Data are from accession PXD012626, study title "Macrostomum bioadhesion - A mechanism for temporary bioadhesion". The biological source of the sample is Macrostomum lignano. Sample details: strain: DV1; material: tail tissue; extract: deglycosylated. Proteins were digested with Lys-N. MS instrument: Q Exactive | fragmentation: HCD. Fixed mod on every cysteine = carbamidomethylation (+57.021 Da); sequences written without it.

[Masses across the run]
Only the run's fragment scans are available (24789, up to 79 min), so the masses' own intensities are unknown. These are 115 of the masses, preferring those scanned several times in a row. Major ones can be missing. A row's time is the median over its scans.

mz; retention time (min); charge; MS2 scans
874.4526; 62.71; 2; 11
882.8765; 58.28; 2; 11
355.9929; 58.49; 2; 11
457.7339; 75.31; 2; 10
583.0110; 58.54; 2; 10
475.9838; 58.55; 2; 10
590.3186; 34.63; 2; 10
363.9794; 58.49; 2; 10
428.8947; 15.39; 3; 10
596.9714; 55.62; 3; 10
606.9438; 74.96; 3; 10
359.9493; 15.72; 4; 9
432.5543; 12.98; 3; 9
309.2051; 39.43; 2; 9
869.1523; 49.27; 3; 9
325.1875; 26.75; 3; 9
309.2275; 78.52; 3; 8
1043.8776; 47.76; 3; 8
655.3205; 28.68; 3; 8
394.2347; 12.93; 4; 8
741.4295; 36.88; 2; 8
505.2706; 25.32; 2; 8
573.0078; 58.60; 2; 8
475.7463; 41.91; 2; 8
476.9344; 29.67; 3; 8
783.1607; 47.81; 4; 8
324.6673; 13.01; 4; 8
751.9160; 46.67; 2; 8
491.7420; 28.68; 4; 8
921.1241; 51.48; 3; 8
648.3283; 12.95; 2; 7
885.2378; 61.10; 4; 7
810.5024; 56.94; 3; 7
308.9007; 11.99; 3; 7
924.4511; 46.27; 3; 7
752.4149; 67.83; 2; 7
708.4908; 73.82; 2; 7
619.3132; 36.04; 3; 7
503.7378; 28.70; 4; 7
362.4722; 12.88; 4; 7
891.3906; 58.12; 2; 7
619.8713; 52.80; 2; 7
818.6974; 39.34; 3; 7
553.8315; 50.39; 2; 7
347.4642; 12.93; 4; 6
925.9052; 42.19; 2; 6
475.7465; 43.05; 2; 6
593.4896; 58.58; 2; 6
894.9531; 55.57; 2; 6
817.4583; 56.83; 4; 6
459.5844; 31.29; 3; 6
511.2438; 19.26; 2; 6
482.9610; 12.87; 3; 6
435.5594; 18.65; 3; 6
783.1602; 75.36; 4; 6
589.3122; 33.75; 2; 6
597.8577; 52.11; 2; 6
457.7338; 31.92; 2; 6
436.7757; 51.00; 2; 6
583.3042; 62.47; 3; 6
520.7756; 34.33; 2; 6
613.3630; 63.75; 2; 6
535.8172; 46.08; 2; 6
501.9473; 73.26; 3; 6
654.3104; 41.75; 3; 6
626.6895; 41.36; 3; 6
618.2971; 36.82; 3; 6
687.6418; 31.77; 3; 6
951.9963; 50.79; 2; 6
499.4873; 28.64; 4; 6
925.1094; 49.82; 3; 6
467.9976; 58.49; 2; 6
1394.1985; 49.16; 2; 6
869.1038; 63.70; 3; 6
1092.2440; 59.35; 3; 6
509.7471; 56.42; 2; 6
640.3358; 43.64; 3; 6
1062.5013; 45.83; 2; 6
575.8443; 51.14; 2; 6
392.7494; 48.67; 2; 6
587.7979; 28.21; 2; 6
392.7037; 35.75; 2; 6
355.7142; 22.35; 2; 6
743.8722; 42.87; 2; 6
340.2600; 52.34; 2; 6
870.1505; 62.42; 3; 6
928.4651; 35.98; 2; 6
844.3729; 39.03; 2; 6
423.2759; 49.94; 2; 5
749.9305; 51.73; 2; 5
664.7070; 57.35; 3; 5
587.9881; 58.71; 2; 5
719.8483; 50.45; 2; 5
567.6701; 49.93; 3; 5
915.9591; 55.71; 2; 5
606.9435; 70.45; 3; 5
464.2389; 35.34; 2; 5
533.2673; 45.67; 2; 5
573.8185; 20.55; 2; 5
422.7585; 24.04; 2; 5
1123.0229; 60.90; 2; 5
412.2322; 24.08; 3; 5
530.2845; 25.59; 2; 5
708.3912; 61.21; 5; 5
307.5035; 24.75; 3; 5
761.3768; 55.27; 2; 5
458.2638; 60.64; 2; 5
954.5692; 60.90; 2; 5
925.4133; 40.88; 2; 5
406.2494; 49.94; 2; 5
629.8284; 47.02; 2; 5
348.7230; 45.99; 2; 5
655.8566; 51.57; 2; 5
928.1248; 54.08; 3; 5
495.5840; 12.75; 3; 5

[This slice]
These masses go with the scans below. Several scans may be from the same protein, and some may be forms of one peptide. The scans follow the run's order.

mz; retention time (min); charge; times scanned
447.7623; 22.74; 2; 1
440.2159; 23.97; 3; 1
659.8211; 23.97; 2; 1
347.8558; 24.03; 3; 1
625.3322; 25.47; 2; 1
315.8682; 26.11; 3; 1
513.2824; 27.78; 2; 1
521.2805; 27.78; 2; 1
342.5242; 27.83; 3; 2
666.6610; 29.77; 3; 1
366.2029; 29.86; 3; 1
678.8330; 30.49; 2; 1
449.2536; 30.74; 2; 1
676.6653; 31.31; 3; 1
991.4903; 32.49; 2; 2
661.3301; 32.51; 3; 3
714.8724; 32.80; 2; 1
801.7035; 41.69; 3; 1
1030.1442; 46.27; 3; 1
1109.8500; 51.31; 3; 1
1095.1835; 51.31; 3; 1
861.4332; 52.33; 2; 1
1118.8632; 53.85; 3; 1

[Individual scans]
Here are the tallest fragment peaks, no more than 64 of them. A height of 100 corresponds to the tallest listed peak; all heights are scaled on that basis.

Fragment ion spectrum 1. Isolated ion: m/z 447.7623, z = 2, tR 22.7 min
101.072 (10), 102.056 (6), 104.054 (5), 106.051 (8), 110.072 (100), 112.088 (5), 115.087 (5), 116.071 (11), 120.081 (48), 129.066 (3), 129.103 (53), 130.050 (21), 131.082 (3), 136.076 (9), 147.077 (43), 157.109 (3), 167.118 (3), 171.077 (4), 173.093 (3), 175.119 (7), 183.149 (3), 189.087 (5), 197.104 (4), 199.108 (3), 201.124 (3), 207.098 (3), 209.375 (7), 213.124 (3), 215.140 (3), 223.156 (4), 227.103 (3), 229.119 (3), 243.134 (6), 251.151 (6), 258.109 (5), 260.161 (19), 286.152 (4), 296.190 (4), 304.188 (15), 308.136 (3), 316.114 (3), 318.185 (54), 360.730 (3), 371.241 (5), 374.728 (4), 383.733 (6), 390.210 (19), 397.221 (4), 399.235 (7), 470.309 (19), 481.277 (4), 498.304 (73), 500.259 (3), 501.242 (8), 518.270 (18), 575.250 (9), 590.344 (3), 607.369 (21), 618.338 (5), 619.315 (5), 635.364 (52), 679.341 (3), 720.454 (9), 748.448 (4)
Possible identities:
1. REIVHIQ (uncertain, 50%)
2. REIVHLQ (uncertain, 50%)
These differ only by I and L, which have the same mass.
From: Tubulin beta chain (A0A1I8FZR8)
Explained peaks for the first candidate:
  101.072 imm. Q
  102.056 imm. E
  110.072 imm. H
  112.088 imm. R-NH3
  129.066 y1-H2O
  130.050 y1-NH3
  147.077 y1
  223.156 int(HI-CO)
  243.134 y2-NH3
  251.151 int(HI)
  260.161 y2
  286.152 b2
  318.185 b5++
  371.241 a3
  374.728 b6++
  397.221 y3
  399.235 b3
  470.309 a4
  481.277 b4-NH3
  498.304 b4
  607.369 a5
  618.338 b5-NH3
  635.364 b5
  720.454 a6
  748.448 b6

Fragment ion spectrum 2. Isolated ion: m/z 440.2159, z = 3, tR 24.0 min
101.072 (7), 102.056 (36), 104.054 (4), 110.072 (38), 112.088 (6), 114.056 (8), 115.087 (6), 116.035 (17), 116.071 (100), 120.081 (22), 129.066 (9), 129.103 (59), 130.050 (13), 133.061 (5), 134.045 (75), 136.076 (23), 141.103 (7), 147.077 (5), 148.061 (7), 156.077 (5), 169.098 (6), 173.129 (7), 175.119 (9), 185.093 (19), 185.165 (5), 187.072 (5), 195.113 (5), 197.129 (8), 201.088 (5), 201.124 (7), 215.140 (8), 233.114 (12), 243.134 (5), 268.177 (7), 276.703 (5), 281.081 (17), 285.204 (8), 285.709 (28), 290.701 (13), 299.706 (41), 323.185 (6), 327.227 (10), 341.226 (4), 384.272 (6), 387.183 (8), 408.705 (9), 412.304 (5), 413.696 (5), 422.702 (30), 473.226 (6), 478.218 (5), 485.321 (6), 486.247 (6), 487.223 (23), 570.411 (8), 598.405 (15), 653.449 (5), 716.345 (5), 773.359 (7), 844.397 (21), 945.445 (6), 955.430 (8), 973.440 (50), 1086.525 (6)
Possible identities:
1. KGHYTEGAELVD (secure, 99%)
From: Tubulin beta chain (A0A1I8FZR8)
Explained peaks:
  102.056 imm. E
  110.072 imm. H
  116.035 y1-H2O
  134.045 y1
  136.076 imm. Y
  169.098 b2-NH3
  233.114 y2
  323.185 b3
  387.183 b7++
  413.696 b8-H2O++
  422.702 b8++
  478.218 b9-H2O++
  486.247 b4
  487.223 b9++
  716.345 b6
  773.359 b7
  844.397 b8
  945.445 a9
  955.430 b9-H2O
  973.440 b9
  1086.525 b10

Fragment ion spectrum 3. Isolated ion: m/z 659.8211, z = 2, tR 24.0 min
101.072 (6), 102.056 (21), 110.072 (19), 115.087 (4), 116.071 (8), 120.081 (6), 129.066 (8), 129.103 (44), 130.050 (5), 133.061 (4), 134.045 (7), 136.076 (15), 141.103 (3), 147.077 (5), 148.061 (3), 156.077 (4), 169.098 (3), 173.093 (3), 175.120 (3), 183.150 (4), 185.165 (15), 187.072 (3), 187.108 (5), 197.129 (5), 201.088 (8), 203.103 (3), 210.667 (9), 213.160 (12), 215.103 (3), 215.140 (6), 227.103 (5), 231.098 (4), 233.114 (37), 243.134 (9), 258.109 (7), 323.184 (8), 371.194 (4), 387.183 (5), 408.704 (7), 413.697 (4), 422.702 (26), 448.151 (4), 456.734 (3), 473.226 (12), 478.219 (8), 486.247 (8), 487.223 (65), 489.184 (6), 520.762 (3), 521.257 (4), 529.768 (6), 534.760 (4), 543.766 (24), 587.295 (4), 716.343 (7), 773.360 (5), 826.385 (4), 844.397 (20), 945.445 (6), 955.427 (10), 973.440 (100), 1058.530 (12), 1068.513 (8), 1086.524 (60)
Same neutral mass as scan 2, in a different charge state and at about the same time. The peaks in common include that scan's b7++, b8, b8++, b9, b9++, b10, y1 and y2.
Possible identities:
1. KGHYTEGAELVD (secure, 99%)
From: Tubulin beta chain (A0A1I8FZR8)
Explained peaks:
  101.072 int(GA-CO)
  102.056 imm. E
  110.072 imm. H
  129.066 int(GA)
  134.045 y1
  136.076 imm. Y
  169.098 b2-NH3
  173.093 int(AE-CO)
  185.165 int(LV-CO)
  187.072 int(EG)
  201.088 int(AE)
  203.103 int(TE-CO)
  213.160 int(LV)
  215.103 y2-H2O
  215.140 int(EL-CO)
  231.098 int(TE)
  233.114 y2
  243.134 int(EL)
  258.109 int(EGA)
  323.184 b3
  371.194 int(GAEL)
  387.183 b7++
  413.697 b8-H2O++
  422.702 b8++
  478.219 b9-H2O++
  486.247 b4
  487.223 b9++
  534.760 b10-H2O++
  543.766 b10++
  587.295 b5
  716.343 b6
  773.360 b7
  826.385 b8-H2O
  844.397 b8
  945.445 a9
  955.427 b9-H2O
  973.440 b9
  1058.530 a10
  1068.513 b10-H2O
  1086.524 b10

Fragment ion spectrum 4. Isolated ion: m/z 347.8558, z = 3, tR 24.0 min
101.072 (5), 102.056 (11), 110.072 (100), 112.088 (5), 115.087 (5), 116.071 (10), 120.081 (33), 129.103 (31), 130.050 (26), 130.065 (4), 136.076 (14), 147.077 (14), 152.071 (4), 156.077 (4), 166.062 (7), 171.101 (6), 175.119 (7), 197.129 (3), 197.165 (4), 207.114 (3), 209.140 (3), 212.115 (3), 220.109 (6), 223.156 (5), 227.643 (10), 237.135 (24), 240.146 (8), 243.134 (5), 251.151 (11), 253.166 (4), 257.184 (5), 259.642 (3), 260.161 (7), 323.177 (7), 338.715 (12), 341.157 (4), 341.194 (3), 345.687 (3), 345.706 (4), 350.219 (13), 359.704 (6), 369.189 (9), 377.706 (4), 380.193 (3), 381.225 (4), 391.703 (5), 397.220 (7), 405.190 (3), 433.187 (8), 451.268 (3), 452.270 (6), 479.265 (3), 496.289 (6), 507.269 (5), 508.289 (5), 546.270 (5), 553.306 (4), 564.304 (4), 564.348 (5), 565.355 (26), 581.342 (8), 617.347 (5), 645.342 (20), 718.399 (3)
Possible identities:
1. M[+15.9949]REIVHIQ (uncertain, 50%)
2. M[+15.9949]REIVHLQ (uncertain, 50%)
These differ only by I and L, which have the same mass.
From: Tubulin beta chain (A0A1I8FZR8)
Explained peaks for the first candidate:
  101.072 imm. Q
  102.056 imm. E
  110.072 imm. H
  112.088 imm. R-NH3
  130.050 y1-NH3
  147.077 y1
  240.146 b2-CH4SO
  243.134 y2-NH3
  260.161 y2
  323.177 b5++
  350.219 int(IVH)
  369.189 b3-CH4SO
  380.193 y3-NH3
  391.703 b6++
  397.220 y3
  405.190 a3
  433.187 b3
  479.265 y4-NH3
  496.289 y4
  546.270 b4
  581.342 b5-CH4SO
  617.347 a5
  645.342 b5
  718.399 b6-CH4SO

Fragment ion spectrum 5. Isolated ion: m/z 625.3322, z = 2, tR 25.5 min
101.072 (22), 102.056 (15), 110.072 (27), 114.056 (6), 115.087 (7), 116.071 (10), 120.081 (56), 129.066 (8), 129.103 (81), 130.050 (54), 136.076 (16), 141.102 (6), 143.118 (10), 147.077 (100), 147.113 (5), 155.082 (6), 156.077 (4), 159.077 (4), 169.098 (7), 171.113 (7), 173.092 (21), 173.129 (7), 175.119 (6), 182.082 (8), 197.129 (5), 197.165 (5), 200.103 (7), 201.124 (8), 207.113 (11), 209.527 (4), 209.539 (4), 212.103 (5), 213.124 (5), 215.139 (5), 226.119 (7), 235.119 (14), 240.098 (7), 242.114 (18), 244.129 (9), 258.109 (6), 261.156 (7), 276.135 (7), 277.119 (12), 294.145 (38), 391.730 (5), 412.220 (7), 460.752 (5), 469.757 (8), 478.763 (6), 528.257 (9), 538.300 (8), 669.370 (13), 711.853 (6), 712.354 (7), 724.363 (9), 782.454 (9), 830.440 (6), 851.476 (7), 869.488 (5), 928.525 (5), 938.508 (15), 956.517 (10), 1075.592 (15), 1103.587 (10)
Possible identities:
1. KRAPSELSSFQ (secure, 99%)
From: Proteasome subunit alpha type-1 (BOX15_Mlig001384g1, A0A267FV37)
Explained peaks:
  101.072 imm. Q
  102.056 imm. E
  120.081 imm. F
  129.066 y1-H2O
  130.050 y1-NH3
  141.102 int(AP-CO)
  147.077 y1
  169.098 int(AP)
  173.129 int(LS-CO)
  201.124 int(LS)
  276.135 y2-H2O
  277.119 y2-NH3
  294.145 y2
  391.730 b7++
  469.757 b9-H2O++
  478.763 b9++
  669.370 b6
  782.454 b7
  851.476 b8-H2O
  869.488 b8
  928.525 a9
  938.508 b9-H2O
  956.517 b9
  1075.592 a10
  1103.587 b10

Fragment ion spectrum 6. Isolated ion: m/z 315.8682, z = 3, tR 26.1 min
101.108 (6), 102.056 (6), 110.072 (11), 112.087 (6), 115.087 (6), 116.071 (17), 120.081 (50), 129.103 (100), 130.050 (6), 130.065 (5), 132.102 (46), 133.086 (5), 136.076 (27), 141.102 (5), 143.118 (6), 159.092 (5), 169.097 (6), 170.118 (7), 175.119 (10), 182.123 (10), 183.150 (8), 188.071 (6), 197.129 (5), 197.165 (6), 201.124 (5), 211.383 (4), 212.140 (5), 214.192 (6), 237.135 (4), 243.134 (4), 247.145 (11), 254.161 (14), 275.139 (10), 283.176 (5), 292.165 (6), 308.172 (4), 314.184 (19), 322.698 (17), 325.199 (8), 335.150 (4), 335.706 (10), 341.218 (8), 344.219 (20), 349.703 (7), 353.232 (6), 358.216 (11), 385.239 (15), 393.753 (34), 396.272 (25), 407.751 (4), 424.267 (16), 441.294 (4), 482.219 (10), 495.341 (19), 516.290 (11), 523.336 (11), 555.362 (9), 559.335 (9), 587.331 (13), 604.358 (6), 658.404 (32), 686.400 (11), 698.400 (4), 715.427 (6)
Possible identities:
1. KYVPRAVL (secure, 99%)
From: Tubulin beta chain (A0A1I8FZR8)
Explained peaks:
  101.108 a1
  112.087 imm. R-NH3
  132.102 y1
  136.076 imm. Y
  275.139 b2-NH3
  292.165 b2
  314.184 b5-NH3++
  322.698 b5++
  325.199 int(PRA)
  349.703 b6-NH3++
  353.232 int(VPR)
  358.216 b6++
  407.751 b7++
  424.267 int(VPRA)
  516.290 int(YVPR)
  555.362 y5
  698.400 b6-NH3
  715.427 b6

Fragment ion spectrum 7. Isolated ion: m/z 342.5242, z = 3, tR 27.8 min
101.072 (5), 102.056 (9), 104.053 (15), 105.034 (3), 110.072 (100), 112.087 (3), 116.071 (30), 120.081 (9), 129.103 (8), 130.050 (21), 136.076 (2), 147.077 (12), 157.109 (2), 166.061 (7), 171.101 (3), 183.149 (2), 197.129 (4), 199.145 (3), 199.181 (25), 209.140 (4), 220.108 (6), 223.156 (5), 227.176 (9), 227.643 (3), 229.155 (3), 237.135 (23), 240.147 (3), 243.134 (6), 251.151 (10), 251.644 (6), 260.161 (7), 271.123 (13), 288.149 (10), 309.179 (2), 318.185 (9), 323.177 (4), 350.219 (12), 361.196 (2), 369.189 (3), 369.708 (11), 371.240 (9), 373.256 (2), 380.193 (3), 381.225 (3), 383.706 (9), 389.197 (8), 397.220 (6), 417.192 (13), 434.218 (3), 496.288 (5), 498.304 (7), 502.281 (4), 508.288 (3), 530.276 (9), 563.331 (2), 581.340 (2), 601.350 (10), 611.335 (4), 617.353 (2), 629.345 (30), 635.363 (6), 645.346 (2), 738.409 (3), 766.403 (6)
Possible identities:
1. MREIVHIQ (uncertain, 50%)
2. MREIVHLQ (uncertain, 50%)
These differ only by I and L, which have the same mass.
From: Tubulin beta chain (A0A1I8FZR8)
Explained peaks for the first candidate:
  101.072 imm. Q
  102.056 imm. E
  104.053 imm. M
  110.072 imm. H
  112.087 imm. R-NH3
  130.050 y1-NH3
  147.077 y1
  209.140 int(VH-CO)
  223.156 int(HI-CO)
  237.135 int(VH)
  243.134 y2-NH3
  251.151 int(HI)
  260.161 y2
  271.123 b2-NH3
  288.149 b2
  350.219 int(IVH)
  361.196 y6-NH3++
  369.708 y6++
  380.193 y3-NH3
  383.706 b6++
  389.197 a3
  397.220 y3
  417.192 b3
  496.288 y4
  498.304 int(REIV)
  502.281 a4
  530.276 b4
  601.350 a5
  611.335 b5-H2O
  629.345 b5
  738.409 y6
  766.403 b6

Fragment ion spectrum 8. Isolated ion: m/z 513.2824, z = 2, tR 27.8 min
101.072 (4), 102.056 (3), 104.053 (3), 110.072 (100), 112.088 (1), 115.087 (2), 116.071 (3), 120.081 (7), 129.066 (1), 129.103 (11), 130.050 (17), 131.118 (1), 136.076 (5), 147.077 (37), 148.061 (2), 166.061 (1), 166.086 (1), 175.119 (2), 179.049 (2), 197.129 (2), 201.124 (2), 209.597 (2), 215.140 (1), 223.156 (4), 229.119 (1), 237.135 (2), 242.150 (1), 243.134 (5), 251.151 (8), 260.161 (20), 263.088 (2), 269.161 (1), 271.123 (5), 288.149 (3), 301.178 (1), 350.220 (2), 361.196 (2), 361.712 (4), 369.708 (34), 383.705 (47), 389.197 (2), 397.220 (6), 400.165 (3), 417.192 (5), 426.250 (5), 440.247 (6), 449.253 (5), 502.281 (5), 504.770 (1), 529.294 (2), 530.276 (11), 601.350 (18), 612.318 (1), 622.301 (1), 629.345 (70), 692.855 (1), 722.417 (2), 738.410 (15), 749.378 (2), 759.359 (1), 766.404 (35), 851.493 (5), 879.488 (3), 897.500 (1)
Possible identities:
1. MREIVHIQ (uncertain, 50%)
2. MREIVHLQ (uncertain, 50%)
These differ only by I and L, which have the same mass.
From: Tubulin beta chain (A0A1I8FZR8)
Explained peaks for the first candidate:
  101.072 imm. Q
  102.056 imm. E
  104.053 imm. M
  110.072 imm. H
  112.088 imm. R-NH3
  129.066 y1-H2O
  130.050 y1-NH3
  147.077 y1
  223.156 int(HI-CO)
  237.135 int(VH)
  242.150 y2-H2O
  243.134 y2-NH3
  251.151 int(HI)
  260.161 y2
  271.123 b2-NH3
  288.149 b2
  350.220 int(IVH)
  361.196 y6-NH3++
  369.708 y6++
  383.705 b6++
  389.197 a3
  397.220 y3
  400.165 b3-NH3
  417.192 b3
  440.247 b7++
  502.281 a4
  504.770 prec-NH3++
  530.276 b4
  601.350 a5
  612.318 b5-NH3
  629.345 b5
  738.410 y6
  749.378 b6-NH3
  766.404 b6
  851.493 a7
  879.488 b7

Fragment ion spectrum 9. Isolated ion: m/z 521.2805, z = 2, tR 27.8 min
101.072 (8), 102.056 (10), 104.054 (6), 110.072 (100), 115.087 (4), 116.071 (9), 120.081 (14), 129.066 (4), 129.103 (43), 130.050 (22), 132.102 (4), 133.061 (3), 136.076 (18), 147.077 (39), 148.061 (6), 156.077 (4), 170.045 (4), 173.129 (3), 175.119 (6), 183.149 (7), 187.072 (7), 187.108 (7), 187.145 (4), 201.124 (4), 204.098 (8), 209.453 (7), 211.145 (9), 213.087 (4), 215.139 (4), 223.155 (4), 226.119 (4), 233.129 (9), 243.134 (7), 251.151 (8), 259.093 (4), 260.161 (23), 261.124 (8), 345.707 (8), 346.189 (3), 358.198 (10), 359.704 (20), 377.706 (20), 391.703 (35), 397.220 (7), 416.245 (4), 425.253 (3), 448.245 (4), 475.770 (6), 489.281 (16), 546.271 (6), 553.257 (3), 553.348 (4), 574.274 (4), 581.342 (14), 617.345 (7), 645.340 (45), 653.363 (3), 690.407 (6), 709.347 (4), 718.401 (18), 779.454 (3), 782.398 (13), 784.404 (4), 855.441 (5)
Possible identities:
1. M[+15.9949]REIVHIQ (uncertain, 50%)
2. M[+15.9949]REIVHLQ (uncertain, 50%)
These differ only by I and L, which have the same mass.
From: Tubulin beta chain (A0A1I8FZR8)
Explained peaks for the first candidate:
  101.072 imm. Q
  102.056 imm. E
  104.054 imm. M
  110.072 imm. H
  129.066 y1-H2O
  130.050 y1-NH3
  147.077 y1
  223.155 int(HI-CO)
  243.134 y2-NH3
  251.151 int(HI)
  260.161 y2
  391.703 b6++
  397.220 y3
  448.245 b7++
  489.281 prec-CH4SO++
  546.271 b4
  581.342 b5-CH4SO
  617.345 a5
  645.340 b5
  718.401 b6-CH4SO
  782.398 b6

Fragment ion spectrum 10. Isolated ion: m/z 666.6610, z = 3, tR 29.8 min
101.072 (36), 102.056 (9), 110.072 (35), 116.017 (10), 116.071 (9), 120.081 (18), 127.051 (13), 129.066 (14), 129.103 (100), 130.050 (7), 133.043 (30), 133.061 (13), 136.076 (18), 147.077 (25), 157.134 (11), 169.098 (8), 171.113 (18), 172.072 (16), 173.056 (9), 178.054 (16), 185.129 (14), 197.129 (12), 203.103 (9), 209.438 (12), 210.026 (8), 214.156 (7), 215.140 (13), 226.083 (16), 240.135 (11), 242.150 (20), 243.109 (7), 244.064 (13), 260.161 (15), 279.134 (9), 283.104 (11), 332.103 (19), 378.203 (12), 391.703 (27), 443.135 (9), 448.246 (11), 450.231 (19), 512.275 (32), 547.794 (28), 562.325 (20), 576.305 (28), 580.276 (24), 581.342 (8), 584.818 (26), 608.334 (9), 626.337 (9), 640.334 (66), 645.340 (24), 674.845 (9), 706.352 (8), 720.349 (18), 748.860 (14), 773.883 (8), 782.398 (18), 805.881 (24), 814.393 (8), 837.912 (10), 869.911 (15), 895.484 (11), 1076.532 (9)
Possible identities:
1. M[+15.9949]REIVHLQAGQCGNQIGA (favoured, 70%)
2. M[+15.9949]REIVHIQAGQCGNQIGA (outside chance, 25%)
These differ only by I and L, which have the same mass.
From: Tubulin beta chain (A0A1I8FZR8)
Explained peaks for the first candidate:
  101.072 imm. Q
  102.056 imm. E
  110.072 imm. H
  129.066 y2-H2O
  133.043 imm. C(cam)
  147.077 y2
  242.150 y3-H2O
  260.161 y3
  332.103 int(CGN)
  391.703 b6++
  448.246 b7++
  512.275 b8++
  547.794 b9++
  576.305 b10++
  581.342 b5-CH4SO
  640.334 b11++
  645.340 b5
  720.349 b12++
  748.860 b13++
  782.398 b6
  805.881 b14++
  869.911 b15++
  895.484 b7

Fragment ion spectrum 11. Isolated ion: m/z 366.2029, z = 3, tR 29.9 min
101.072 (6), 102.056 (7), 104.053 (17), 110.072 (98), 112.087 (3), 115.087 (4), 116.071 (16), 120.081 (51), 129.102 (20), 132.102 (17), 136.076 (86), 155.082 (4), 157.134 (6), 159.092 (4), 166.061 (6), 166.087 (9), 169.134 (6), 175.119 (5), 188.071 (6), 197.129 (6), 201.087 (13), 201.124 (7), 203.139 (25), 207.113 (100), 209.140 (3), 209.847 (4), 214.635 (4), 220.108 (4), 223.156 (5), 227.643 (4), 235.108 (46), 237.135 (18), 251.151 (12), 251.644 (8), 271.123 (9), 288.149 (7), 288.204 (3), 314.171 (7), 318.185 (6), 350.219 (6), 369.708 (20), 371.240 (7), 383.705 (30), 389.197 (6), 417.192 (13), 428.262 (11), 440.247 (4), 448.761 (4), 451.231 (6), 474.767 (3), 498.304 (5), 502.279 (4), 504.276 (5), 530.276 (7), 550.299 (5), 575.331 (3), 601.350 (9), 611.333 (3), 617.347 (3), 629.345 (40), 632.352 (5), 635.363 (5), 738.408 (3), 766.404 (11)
Possible identities:
1. MREIVHIQA (uncertain, 50%)
2. MREIVHLQA (uncertain, 50%)
These differ only by I and L, which have the same mass.
From: Tubulin beta chain (A0A1I8FZR8)
Explained peaks for the first candidate:
  101.072 imm. Q
  102.056 imm. E
  104.053 imm. M
  110.072 imm. H
  112.087 imm. R-NH3
  201.087 y2-NH3
  271.123 b2-NH3
  288.149 b2
  314.171 y3-NH3
  350.219 int(IVH)
  383.705 b6++
  389.197 a3
  417.192 b3
  440.247 b7++
  451.231 y4-NH3
  474.767 y8-NH3++
  498.304 int(REIV)
  502.279 a4
  504.276 b8++
  530.276 b4
  550.299 y5-NH3
  601.350 a5
  611.333 b5-H2O
  629.345 b5
  738.408 a6
  766.404 b6

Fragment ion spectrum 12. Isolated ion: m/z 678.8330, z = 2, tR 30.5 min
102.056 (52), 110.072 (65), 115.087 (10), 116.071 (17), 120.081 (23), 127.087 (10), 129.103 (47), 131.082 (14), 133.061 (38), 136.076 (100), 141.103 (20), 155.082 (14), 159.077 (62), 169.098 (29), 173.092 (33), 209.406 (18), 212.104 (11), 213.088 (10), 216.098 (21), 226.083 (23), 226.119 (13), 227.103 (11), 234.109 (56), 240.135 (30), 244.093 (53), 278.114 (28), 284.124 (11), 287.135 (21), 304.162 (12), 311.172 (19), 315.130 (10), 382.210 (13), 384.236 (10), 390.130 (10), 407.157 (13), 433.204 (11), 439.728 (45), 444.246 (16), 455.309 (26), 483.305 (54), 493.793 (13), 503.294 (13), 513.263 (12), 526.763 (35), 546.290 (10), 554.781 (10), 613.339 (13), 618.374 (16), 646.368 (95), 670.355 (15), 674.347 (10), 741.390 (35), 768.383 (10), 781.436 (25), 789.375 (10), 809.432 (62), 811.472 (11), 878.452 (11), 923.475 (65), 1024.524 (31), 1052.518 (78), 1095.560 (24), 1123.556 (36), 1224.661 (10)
Possible identities:
1. RINVYYNEATGG (secure, 99%)
From: Tubulin beta chain (A0A1I8FZR8)
Explained peaks:
  102.056 imm. E
  133.061 y2
  136.076 imm. Y
  216.098 y3-H2O
  234.109 y3
  287.135 y4-H2O
  315.130 int(NEA)
  384.236 b3
  407.157 int(YNE)
  455.309 a4
  483.305 b4
  526.763 b8++
  618.374 a5
  646.368 b5
  781.436 a6
  809.432 b6
  923.475 b7
  1024.524 a8
  1052.518 b8
  1095.560 a9
  1123.556 b9

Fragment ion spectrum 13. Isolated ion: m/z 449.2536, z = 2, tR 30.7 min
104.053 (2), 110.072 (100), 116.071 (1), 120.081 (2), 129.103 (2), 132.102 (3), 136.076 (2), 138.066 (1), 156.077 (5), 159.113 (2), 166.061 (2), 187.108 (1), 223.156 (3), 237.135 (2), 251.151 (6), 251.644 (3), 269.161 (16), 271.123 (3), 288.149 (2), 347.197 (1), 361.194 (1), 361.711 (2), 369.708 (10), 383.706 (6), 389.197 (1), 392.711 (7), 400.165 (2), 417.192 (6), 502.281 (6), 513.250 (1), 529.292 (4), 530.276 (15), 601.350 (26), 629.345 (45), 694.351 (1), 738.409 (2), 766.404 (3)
Possible identities:
1. MREIVHI (uncertain, 50%)
2. MREIVHL (uncertain, 50%)
These differ only by I and L, which have the same mass.
From: Tubulin beta chain (A0A1I8FZR8)
Explained peaks for the first candidate:
  104.053 imm. M
  110.072 imm. H
  132.102 y1
  237.135 int(VH)
  251.151 y2-H2O
  269.161 y2
  271.123 b2-NH3
  288.149 b2
  383.706 b6++
  389.197 a3
  400.165 b3-NH3
  417.192 b3
  502.281 a4
  513.250 b4-NH3
  530.276 b4
  601.350 a5
  629.345 b5
  738.409 a6
  766.404 b6

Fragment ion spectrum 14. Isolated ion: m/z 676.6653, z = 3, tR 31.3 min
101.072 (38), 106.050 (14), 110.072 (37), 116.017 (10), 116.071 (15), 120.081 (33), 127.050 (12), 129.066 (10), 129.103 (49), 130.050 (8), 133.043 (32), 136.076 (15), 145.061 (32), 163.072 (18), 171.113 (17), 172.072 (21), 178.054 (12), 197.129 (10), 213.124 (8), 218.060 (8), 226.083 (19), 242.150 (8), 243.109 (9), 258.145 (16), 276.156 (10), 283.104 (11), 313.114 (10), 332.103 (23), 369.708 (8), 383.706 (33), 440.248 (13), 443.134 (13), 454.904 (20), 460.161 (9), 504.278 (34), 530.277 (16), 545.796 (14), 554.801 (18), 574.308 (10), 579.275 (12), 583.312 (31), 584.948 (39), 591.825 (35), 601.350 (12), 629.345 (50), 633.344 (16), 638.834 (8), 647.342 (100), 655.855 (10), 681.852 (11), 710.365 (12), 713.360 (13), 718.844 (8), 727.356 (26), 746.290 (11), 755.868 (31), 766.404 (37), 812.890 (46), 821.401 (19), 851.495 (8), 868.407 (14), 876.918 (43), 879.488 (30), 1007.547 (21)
Possible identities:
1. MREIVHLQTGQCGNQIGS (secure, 99%)
From: a variant or close relative of Tubulin beta chain (A0A1I8FZR8)
Explained peaks:
  101.072 imm. Q
  106.050 y1
  110.072 imm. H
  133.043 imm. C(cam)
  145.061 y2-H2O
  163.072 y2
  171.113 int(IG)
  172.072 int(GN)
  218.060 int(CG)
  242.150 int(LQ)
  243.109 int(NQ)
  258.145 y3-H2O
  276.156 y3
  332.103 int(CGN)
  383.706 b6++
  440.248 b7++
  460.161 int(QCGN)
  504.278 b8++
  530.277 b4
  545.796 b9-H2O++
  554.801 b9++
  574.308 b10-H2O++
  583.312 b10++
  601.350 a5
  629.345 b5
  638.834 b11-NH3++
  647.342 b11++
  718.844 b12-NH3++
  727.356 b12++
  755.868 b13++
  766.404 b6
  812.890 b14++
  851.495 a7
  868.407 b15-NH3++
  876.918 b15++
  879.488 b7
  1007.547 b8

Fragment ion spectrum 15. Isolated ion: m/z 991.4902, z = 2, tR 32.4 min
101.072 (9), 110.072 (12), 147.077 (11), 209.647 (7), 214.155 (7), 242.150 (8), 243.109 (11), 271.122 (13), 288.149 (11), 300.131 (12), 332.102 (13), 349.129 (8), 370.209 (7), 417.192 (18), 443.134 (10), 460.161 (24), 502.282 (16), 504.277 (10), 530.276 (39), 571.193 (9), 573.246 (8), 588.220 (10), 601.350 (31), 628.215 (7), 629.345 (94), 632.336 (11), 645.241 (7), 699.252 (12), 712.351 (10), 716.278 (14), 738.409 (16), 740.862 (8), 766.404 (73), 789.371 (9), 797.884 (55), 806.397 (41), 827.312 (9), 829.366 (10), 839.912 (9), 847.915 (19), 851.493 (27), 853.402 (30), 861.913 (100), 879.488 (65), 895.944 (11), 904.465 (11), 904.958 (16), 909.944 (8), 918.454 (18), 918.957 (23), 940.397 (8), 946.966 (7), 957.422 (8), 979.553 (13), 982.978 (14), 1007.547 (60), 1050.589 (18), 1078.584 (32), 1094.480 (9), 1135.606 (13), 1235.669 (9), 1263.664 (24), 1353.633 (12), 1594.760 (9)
Possible identities:
1. MREIVHLQAGQCGNQIGA (favoured, 70%)
2. MREIVHIQAGQCGNQIGA (outside chance, 25%)
These differ only by I and L, which have the same mass.
From: Tubulin beta chain (A0A1I8FZR8)
Explained peaks for the first candidate:
  101.072 imm. Q
  110.072 imm. H
  147.077 y2
  242.150 y3-H2O
  243.109 int(NQ)
  271.122 b2-NH3
  288.149 b2
  300.131 int(GNQ)
  332.102 int(CGN)
  370.209 y4-H2O
  417.192 b3
  460.161 int(QCGN)
  502.282 a4
  530.276 b4
  601.350 a5
  629.345 b5
  632.336 b11++
  712.351 b12++
  738.409 a6
  740.862 b13++
  766.404 b6
  789.371 b14-NH3++
  797.884 b14++
  847.915 y16++
  851.493 a7
  853.402 b15-NH3++
  861.913 b15++
  879.488 b7
  909.944 b16-NH3++
  918.454 b16++
  918.957 b16++ iso1
  946.966 b17++
  979.553 a8
  982.978 prec-NH3++
  1007.547 b8
  1050.589 a9
  1078.584 b9
  1135.606 b10
  1235.669 a11
  1263.664 b11
  1353.633 y13
  1594.760 b14

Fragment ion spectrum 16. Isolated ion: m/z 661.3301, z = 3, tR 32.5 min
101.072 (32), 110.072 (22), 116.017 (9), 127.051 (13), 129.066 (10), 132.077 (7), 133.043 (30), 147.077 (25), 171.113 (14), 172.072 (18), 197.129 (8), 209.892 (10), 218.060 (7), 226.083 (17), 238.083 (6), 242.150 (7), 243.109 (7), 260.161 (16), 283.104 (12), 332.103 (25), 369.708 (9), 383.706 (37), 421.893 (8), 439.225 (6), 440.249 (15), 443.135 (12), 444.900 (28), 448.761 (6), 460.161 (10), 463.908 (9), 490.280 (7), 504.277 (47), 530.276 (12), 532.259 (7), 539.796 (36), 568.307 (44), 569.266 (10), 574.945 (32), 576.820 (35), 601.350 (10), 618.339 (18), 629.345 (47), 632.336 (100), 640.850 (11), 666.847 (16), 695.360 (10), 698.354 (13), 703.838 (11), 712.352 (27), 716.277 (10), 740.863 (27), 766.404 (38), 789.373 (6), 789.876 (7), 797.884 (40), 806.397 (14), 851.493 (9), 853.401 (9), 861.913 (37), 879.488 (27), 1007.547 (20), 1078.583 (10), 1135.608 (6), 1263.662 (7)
Possible identities:
1. MREIVHLQAGQCGNQIGA (favoured, 70%)
2. MREIVHIQAGQCGNQIGA (outside chance, 25%)
These differ only by I and L, which have the same mass.
From: Tubulin beta chain (A0A1I8FZR8)
Explained peaks for the first candidate:
  101.072 imm. Q
  110.072 imm. H
  129.066 y2-H2O
  133.043 imm. C(cam)
  147.077 y2
  171.113 int(IG)
  172.072 int(GN)
  218.060 int(CG)
  242.150 y3-H2O
  243.109 int(NQ)
  260.161 y3
  332.103 int(CGN)
  383.706 b6++
  440.249 b7++
  460.161 int(QCGN)
  504.277 b8++
  530.276 b4
  539.796 b9++
  568.307 b10++
  601.350 a5
  629.345 b5
  632.336 b11++
  703.838 b12-NH3++
  712.352 b12++
  740.863 b13++
  766.404 b6
  789.373 b14-NH3++
  789.876 b14-NH3++ iso1
  797.884 b14++
  851.493 a7
  853.401 b15-NH3++
  861.913 b15++
  879.488 b7
  1007.547 b8
  1078.583 b9
  1135.608 b10
  1263.662 b11

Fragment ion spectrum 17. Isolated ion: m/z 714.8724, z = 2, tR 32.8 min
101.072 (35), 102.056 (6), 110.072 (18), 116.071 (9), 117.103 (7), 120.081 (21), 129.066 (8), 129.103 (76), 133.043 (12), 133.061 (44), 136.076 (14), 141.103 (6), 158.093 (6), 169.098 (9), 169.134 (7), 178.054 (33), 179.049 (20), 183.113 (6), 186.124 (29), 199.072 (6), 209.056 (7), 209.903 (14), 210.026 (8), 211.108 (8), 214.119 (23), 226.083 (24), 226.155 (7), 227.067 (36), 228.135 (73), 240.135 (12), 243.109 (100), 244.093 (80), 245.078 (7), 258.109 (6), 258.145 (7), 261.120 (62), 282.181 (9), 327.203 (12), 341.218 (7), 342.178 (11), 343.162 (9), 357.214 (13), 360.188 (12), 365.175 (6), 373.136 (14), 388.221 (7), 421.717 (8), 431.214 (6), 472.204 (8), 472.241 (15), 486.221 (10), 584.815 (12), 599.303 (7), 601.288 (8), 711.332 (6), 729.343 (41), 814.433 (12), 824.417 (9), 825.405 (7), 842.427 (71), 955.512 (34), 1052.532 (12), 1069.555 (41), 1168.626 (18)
Possible identities:
1. KEVDEQILNVQN (secure, 99%)
From: a variant or close relative of Tubulin beta chain (A0A1I8FZR8)
Explained peaks:
  101.072 imm. Q
  102.056 imm. E
  133.061 y1
  186.124 int(NV-CO)
  214.119 int(NV)
  227.067 int(DE-H2O)
  228.135 int(LN)
  240.135 b2-H2O
  243.109 y2-H2O
  244.093 y2-NH3
  245.078 int(DE)
  258.109 int(EQ)
  258.145 b2
  261.120 y2
  327.203 int(LNV)
  341.218 int(ILN)
  342.178 y3-H2O
  343.162 y3-NH3
  357.214 b3
  360.188 y3
  365.175 b6++
  373.136 int(DEQ)
  421.717 b7++
  472.204 int(VDEQ)
  472.241 b4
  486.221 int(DEQI)
  584.815 b10++
  601.288 b5
  711.332 b6-H2O
  729.343 b6
  814.433 a7
  824.417 b7-H2O
  825.405 b7-NH3
  842.427 b7
  955.512 b8
  1052.532 b9-NH3
  1069.555 b9
  1168.626 b10

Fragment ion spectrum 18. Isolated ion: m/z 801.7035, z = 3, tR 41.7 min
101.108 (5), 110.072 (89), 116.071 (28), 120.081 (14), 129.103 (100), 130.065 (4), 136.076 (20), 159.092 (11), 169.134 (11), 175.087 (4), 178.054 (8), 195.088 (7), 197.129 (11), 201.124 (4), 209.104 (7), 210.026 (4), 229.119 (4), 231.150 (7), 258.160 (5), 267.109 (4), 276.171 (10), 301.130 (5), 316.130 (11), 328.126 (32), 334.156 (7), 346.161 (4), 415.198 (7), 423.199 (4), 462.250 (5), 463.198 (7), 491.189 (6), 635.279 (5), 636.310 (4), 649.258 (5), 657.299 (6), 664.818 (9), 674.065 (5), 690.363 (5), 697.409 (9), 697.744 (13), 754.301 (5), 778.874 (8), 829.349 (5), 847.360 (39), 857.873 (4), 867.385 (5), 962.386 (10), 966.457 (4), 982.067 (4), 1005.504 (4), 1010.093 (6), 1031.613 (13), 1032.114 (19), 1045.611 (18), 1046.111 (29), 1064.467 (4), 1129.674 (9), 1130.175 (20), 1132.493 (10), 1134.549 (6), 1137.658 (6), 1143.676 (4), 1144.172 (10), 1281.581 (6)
Possible identities:
1. KFWEVISDEHGIDPTGTYHGD (secure, 99%)
From: Tubulin beta chain (A0A1I8FZR8)
Explained peaks:
  101.108 a1
  110.072 imm. H
  120.081 imm. F
  136.076 imm. Y
  159.092 imm. W
  195.088 int(HG)
  201.124 int(IS)
  229.119 int(EV)
  258.160 b2-H2O
  267.109 int(EH)
  276.171 b2
  301.130 int(YH)
  316.130 y6-H2O++
  328.126 y3
  334.156 int(FW)
  415.198 int(WEV)
  423.199 int(HGID)
  462.250 b3
  463.198 int(FWE)
  491.189 y4
  635.279 y12++
  636.310 b10++
  649.258 y6
  657.299 int(PTGTYH)
  664.818 b11++
  690.363 b5
  778.874 b13++
  829.349 y8-H2O
  847.360 y8
  962.386 y9
  1005.504 b8
  1064.467 y19++
  1132.493 y11
  1134.549 b9

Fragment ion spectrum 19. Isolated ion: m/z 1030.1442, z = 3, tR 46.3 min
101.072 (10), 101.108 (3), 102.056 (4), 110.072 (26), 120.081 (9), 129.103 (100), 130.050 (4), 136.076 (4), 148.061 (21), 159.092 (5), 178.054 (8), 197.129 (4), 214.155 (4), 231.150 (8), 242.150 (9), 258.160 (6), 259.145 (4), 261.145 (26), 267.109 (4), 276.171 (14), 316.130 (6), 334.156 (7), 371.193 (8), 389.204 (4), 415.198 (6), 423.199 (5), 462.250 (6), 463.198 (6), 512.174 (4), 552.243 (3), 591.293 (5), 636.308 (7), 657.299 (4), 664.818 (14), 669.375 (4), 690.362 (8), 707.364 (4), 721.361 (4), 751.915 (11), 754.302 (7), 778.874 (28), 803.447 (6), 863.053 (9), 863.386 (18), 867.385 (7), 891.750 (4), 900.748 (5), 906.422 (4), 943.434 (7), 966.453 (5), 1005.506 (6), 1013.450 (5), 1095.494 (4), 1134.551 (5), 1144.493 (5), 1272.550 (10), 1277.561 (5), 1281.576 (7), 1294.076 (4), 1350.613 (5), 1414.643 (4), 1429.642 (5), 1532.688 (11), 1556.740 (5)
Compared with scan 18, the neutral mass is about 685.32 Da heavier. Recurring here: scan 18's b2, b3, b5, b8, b9, b10++, b11++ and b13++. Shifted by that mass: that scan's y3 to 1013.450 (y9 here), y8 to 1532.688 (y14 here).
Possible identities:
1. KFWEVISDEHGIDPTGTYHGDSDLQLE (secure, 99%)
From: Tubulin beta chain (A0A1I8FZR8)
Explained peaks:
  101.072 imm. Q
  101.108 a1
  102.056 imm. E
  110.072 imm. H
  120.081 imm. F
  130.050 y1-H2O
  136.076 imm. Y
  148.061 y1
  159.092 imm. W
  214.155 int(LQ-CO)
  242.150 int(LQ)
  258.160 b2-H2O
  259.145 b2-NH3
  261.145 y2
  267.109 int(EH)
  276.171 b2
  316.130 int(WE)
  334.156 int(FW)
  371.193 y3-H2O
  389.204 y3
  415.198 int(WEV)
  423.199 int(HGID)
  462.250 b3
  463.198 int(FWE)
  591.293 b4
  636.308 b10++
  657.299 int(PTGTYH)
  664.818 b11++
  690.362 b5
  721.361 b12++
  778.874 b13++
  803.447 b6
  1005.506 b8
  1013.450 y9
  1134.551 b9
  1277.561 y11
  1294.076 b23++
  1350.613 b24++
  1414.643 b25++
  1532.688 y14
  1556.740 b13

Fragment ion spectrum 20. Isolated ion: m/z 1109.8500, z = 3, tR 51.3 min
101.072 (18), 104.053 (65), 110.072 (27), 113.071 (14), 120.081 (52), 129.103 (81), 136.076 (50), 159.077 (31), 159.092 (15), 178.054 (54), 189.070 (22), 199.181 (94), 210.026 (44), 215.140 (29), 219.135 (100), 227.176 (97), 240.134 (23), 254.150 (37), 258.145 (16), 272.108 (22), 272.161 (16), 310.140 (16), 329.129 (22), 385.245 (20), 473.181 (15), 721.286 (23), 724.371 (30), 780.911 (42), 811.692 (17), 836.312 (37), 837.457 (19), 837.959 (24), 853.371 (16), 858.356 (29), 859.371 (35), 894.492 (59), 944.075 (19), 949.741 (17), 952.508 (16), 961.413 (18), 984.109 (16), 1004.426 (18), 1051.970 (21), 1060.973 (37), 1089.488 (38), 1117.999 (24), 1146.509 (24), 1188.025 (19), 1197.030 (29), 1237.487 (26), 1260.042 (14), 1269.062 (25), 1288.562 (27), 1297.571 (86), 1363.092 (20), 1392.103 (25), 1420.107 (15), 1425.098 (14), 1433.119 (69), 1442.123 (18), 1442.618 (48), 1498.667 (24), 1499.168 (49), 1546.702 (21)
Possible identities:
1. KESESCDCLQGFQLTHSLGGGTGSGMGTLLIS (secure, 99%)
From: a variant or close relative of Tubulin beta chain (A0A1I8FZR8)
Explained peaks:
  101.072 imm. Q
  104.053 imm. M
  110.072 imm. H
  120.081 imm. F
  159.077 int(GT)
  189.070 int(GM)
  199.181 int(LL-CO)
  215.140 int(LT)
  219.135 y2
  227.176 int(LL)
  240.134 b2-H2O
  254.150 int(GTL-H2O)
  258.145 b2
  272.161 int(GTL)
  385.245 int(GTLL)
  721.286 b6
  836.312 b7
  1004.426 b17++
  1051.970 b18-H2O++
  1060.973 b18++
  1089.488 b19++
  1117.999 b20++
  1146.509 b21++
  1188.025 b22-H2O++
  1197.030 b22++
  1237.487 b10
  1269.062 b24++
  1288.562 b25-H2O++
  1297.571 b25++
  1363.092 b26++
  1433.119 b28-H2O++
  1442.123 b28++
  1442.618 b28++ iso1
  1498.667 b29++
  1499.168 b29++ iso1
  1546.702 b30-NH3++

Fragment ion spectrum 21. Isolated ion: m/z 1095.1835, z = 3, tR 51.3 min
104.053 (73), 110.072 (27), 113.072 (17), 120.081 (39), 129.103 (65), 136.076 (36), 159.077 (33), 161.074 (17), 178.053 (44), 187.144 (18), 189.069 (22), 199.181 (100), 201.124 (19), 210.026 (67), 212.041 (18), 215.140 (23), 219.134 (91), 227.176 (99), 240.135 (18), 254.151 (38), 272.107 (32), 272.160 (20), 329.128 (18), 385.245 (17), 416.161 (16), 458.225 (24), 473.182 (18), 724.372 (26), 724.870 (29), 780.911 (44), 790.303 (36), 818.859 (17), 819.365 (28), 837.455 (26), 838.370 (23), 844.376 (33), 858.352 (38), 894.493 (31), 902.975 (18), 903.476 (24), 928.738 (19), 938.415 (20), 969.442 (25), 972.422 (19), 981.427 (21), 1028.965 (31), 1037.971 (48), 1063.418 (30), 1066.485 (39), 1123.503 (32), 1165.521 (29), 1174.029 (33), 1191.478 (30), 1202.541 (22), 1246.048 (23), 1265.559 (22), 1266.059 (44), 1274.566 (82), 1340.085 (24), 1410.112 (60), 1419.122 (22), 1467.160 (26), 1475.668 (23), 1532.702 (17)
Possible identities:
1. KEAEGCDCLQGFQLTHSLGGGTGSGMGTLLIS isolated at M+2 (secure, 99%)
From: a variant or close relative of Tubulin beta chain (A0A1I8FZR8)
Explained peaks:
  104.053 imm. M
  110.072 imm. H
  120.081 imm. F
  159.077 int(GT)
  161.074 int(GM-CO)
  187.144 int(LT-CO)
  189.069 int(GM)
  199.181 int(LL-CO)
  201.124 y2-H2O
  215.140 int(LT)
  219.134 y2
  227.176 int(LL)
  240.135 b2-H2O
  254.151 int(GTL-H2O)
  272.160 int(GTL)
  385.245 int(GTLL)
  458.225 b4
  790.303 b7
  818.859 b14++
  819.365 b14++ iso1
  972.422 b17-H2O++
  981.427 b17++
  1028.965 b18-H2O++
  1037.971 b18++
  1063.418 b9
  1066.485 b19++
  1123.503 b21++
  1165.521 b22-NH3++
  1174.029 b22++
  1191.478 b10
  1202.541 b23++
  1246.048 b24++
  1265.559 b25-H2O++
  1266.059 b25-NH3++
  1274.566 b25++
  1340.085 b26++
  1410.112 b28-H2O++
  1419.122 b28++
  1467.160 b29-NH3++
  1475.668 b29++

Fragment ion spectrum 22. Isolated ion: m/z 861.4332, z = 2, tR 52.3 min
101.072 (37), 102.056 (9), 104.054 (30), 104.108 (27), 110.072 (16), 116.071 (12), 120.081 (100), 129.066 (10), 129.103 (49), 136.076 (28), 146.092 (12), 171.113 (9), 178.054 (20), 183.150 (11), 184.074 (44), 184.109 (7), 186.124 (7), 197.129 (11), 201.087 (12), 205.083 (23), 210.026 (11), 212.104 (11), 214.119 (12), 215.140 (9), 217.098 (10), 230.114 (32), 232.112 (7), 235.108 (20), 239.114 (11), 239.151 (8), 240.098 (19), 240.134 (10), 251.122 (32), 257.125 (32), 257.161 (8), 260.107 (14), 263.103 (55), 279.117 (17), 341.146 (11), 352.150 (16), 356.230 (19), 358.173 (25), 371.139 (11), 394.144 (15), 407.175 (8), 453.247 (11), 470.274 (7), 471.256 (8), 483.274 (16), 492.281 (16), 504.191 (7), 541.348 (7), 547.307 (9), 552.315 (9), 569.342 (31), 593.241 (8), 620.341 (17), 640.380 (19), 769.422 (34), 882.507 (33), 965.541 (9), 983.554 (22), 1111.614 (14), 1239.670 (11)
Possible identities:
1. KQVNVAELTQQMFDA (secure, 99%)
From: a variant or close relative of Tubulin beta chain (A0A1I8FZR8)
Explained peaks:
  101.072 imm. Q
  102.056 imm. E
  104.054 imm. M
  120.081 imm. F
  171.113 int(VA)
  186.124 int(VN-CO)
  197.129 int(LT-H2O)
  201.087 int(AE)
  205.083 y2
  212.104 int(TQ-H2O)
  214.119 int(VN)
  215.140 int(LT)
  230.114 int(TQ)
  232.112 int(QM-CO)
  235.108 int(FD-CO)
  239.151 b2-H2O
  240.134 b2-NH3
  251.122 int(MF-CO)
  257.125 int(QQ)
  257.161 b2
  260.107 int(QM)
  263.103 int(FD)
  279.117 int(MF)
  352.150 y3
  356.230 b3
  358.173 int(TQQ)
  394.144 int(MFD)
  407.175 int(QMF)
  453.247 b4-NH3
  470.274 b4
  471.256 int(LTQQ)
  483.274 b9-H2O++
  492.281 b9++
  541.348 a5
  547.307 b10-H2O++
  552.315 b5-NH3
  569.342 b5
  593.241 y5-H2O
  620.341 b11++
  640.380 b6
  769.422 b7
  882.507 b8
  965.541 b9-H2O
  983.554 b9
  1111.614 b10
  1239.670 b11

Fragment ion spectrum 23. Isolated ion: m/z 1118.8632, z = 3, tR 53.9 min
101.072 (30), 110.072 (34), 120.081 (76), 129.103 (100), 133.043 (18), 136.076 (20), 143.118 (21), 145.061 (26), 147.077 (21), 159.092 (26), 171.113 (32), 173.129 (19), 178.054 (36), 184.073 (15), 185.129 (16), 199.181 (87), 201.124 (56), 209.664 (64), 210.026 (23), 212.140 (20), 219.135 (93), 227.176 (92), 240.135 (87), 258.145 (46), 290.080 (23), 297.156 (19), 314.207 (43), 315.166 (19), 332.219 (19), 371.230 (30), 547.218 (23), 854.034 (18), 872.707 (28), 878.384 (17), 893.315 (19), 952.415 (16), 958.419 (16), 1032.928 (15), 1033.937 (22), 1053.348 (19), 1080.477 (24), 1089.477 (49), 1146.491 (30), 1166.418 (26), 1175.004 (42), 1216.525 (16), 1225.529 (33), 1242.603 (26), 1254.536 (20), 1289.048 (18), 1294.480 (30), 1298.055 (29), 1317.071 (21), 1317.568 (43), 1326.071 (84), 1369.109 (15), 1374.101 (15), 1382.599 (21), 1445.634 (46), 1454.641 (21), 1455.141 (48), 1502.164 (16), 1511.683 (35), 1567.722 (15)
Possible identities:
1. KECEGCECLQGFQITHSLGGGTGSGLGSLLLS isolated at M+2 (secure, 99%)
From: a variant or close relative of Tubulin beta chain (A0A1I8FZR8)
Explained peaks:
  101.072 imm. Q
  110.072 imm. H
  120.081 imm. F
  133.043 imm. C(cam)
  143.118 int(LG-CO)
  145.061 int(GS)
  171.113 int(LG)
  199.181 int(LL-CO)
  201.124 y2-H2O
  219.135 y2
  227.176 int(LL)
  240.135 b2-H2O
  258.145 b2
  290.080 int(EC)
  314.207 y3-H2O
  315.166 int(SLGG)
  332.219 y3
  371.230 int(LGSL)
  547.218 b4
  893.315 b7
  1032.928 b17++
  1053.348 b8
  1080.477 b18-H2O++
  1089.477 b18++
  1146.491 b20++
  1166.418 b9
  1175.004 b21++
  1216.525 b22-H2O++
  1225.529 b22++
  1289.048 b24-NH3++
  1294.480 b10
  1317.071 b25-H2O++
  1317.568 b25-NH3++
  1326.071 b25++
  1374.101 b26-NH3++
  1382.599 b26++
  1445.634 b28-H2O++
  1454.641 b28++
  1455.141 b28++ iso1
  1502.164 b29-H2O++
  1567.722 b30++

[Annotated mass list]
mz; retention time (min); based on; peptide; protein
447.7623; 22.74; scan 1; REIVHIQ (I or L uncertain); Tubulin beta chain (A0A1I8FZR8)
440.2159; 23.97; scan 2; KGHYTEGAELVD; Tubulin beta chain (A0A1I8FZR8)
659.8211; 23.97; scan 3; KGHYTEGAELVD; Tubulin beta chain (A0A1I8FZR8)
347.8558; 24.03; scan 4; M[+15.9949]REIVHIQ (I or L uncertain); Tubulin beta chain (A0A1I8FZR8)
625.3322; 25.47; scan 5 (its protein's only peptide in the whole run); KRAPSELSSFQ; Proteasome subunit alpha type-1 (A0A267FV37) (rests on one peptide)
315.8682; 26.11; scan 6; KYVPRAVL; Tubulin beta chain (A0A1I8FZR8)
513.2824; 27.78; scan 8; MREIVHIQ (I or L uncertain); Tubulin beta chain (A0A1I8FZR8)
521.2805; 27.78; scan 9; M[+15.9949]REIVHIQ (I or L uncertain); Tubulin beta chain (A0A1I8FZR8)
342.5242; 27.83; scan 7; MREIVHIQ (I or L uncertain); Tubulin beta chain (A0A1I8FZR8)
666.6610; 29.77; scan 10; M[+15.9949]REIVHLQAGQCGNQIGA (I or L uncertain); Tubulin beta chain (A0A1I8FZR8)
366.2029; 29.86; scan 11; MREIVHIQA (I or L uncertain); Tubulin beta chain (A0A1I8FZR8)
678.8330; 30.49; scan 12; RINVYYNEATGG; Tubulin beta chain (A0A1I8FZR8)
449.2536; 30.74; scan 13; MREIVHI (I or L uncertain); Tubulin beta chain (A0A1I8FZR8)
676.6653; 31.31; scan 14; MREIVHLQTGQCGNQIGS; a variant or close relative of Tubulin beta chain (A0A1I8FZR8)
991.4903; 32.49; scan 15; MREIVHLQAGQCGNQIGA (I or L uncertain); Tubulin beta chain (A0A1I8FZR8)
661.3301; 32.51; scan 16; MREIVHLQAGQCGNQIGA (I or L uncertain); Tubulin beta chain (A0A1I8FZR8)
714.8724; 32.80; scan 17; KEVDEQILNVQN; a variant or close relative of Tubulin beta chain (A0A1I8FZR8)
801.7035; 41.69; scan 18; KFWEVISDEHGIDPTGTYHGD; Tubulin beta chain (A0A1I8FZR8)
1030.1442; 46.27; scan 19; KFWEVISDEHGIDPTGTYHGDSDLQLE; Tubulin beta chain (A0A1I8FZR8)
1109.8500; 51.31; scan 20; KESESCDCLQGFQLTHSLGGGTGSGMGTLLIS; a variant or close relative of Tubulin beta chain (A0A1I8FZR8)
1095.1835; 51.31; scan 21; KEAEGCDCLQGFQLTHSLGGGTGSGMGTLLIS isolated at M+2; a variant or close relative of Tubulin beta chain (A0A1I8FZR8)
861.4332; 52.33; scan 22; KQVNVAELTQQMFDA; a variant or close relative of Tubulin beta chain (A0A1I8FZR8)
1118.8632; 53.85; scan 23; KECEGCECLQGFQITHSLGGGTGSGLGSLLLS isolated at M+2; a variant or close relative of Tubulin beta chain (A0A1I8FZR8)

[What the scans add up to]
- Scans 1, 2, 3, 4, 6, 7, 8, 9, 10, 11, 12, 13, 14, 15, 16, 17, 18, 19, 20, 21, 22 and 23: 16 peptides of Tubulin beta chain (A0A1I8FZR8) or of its close relatives.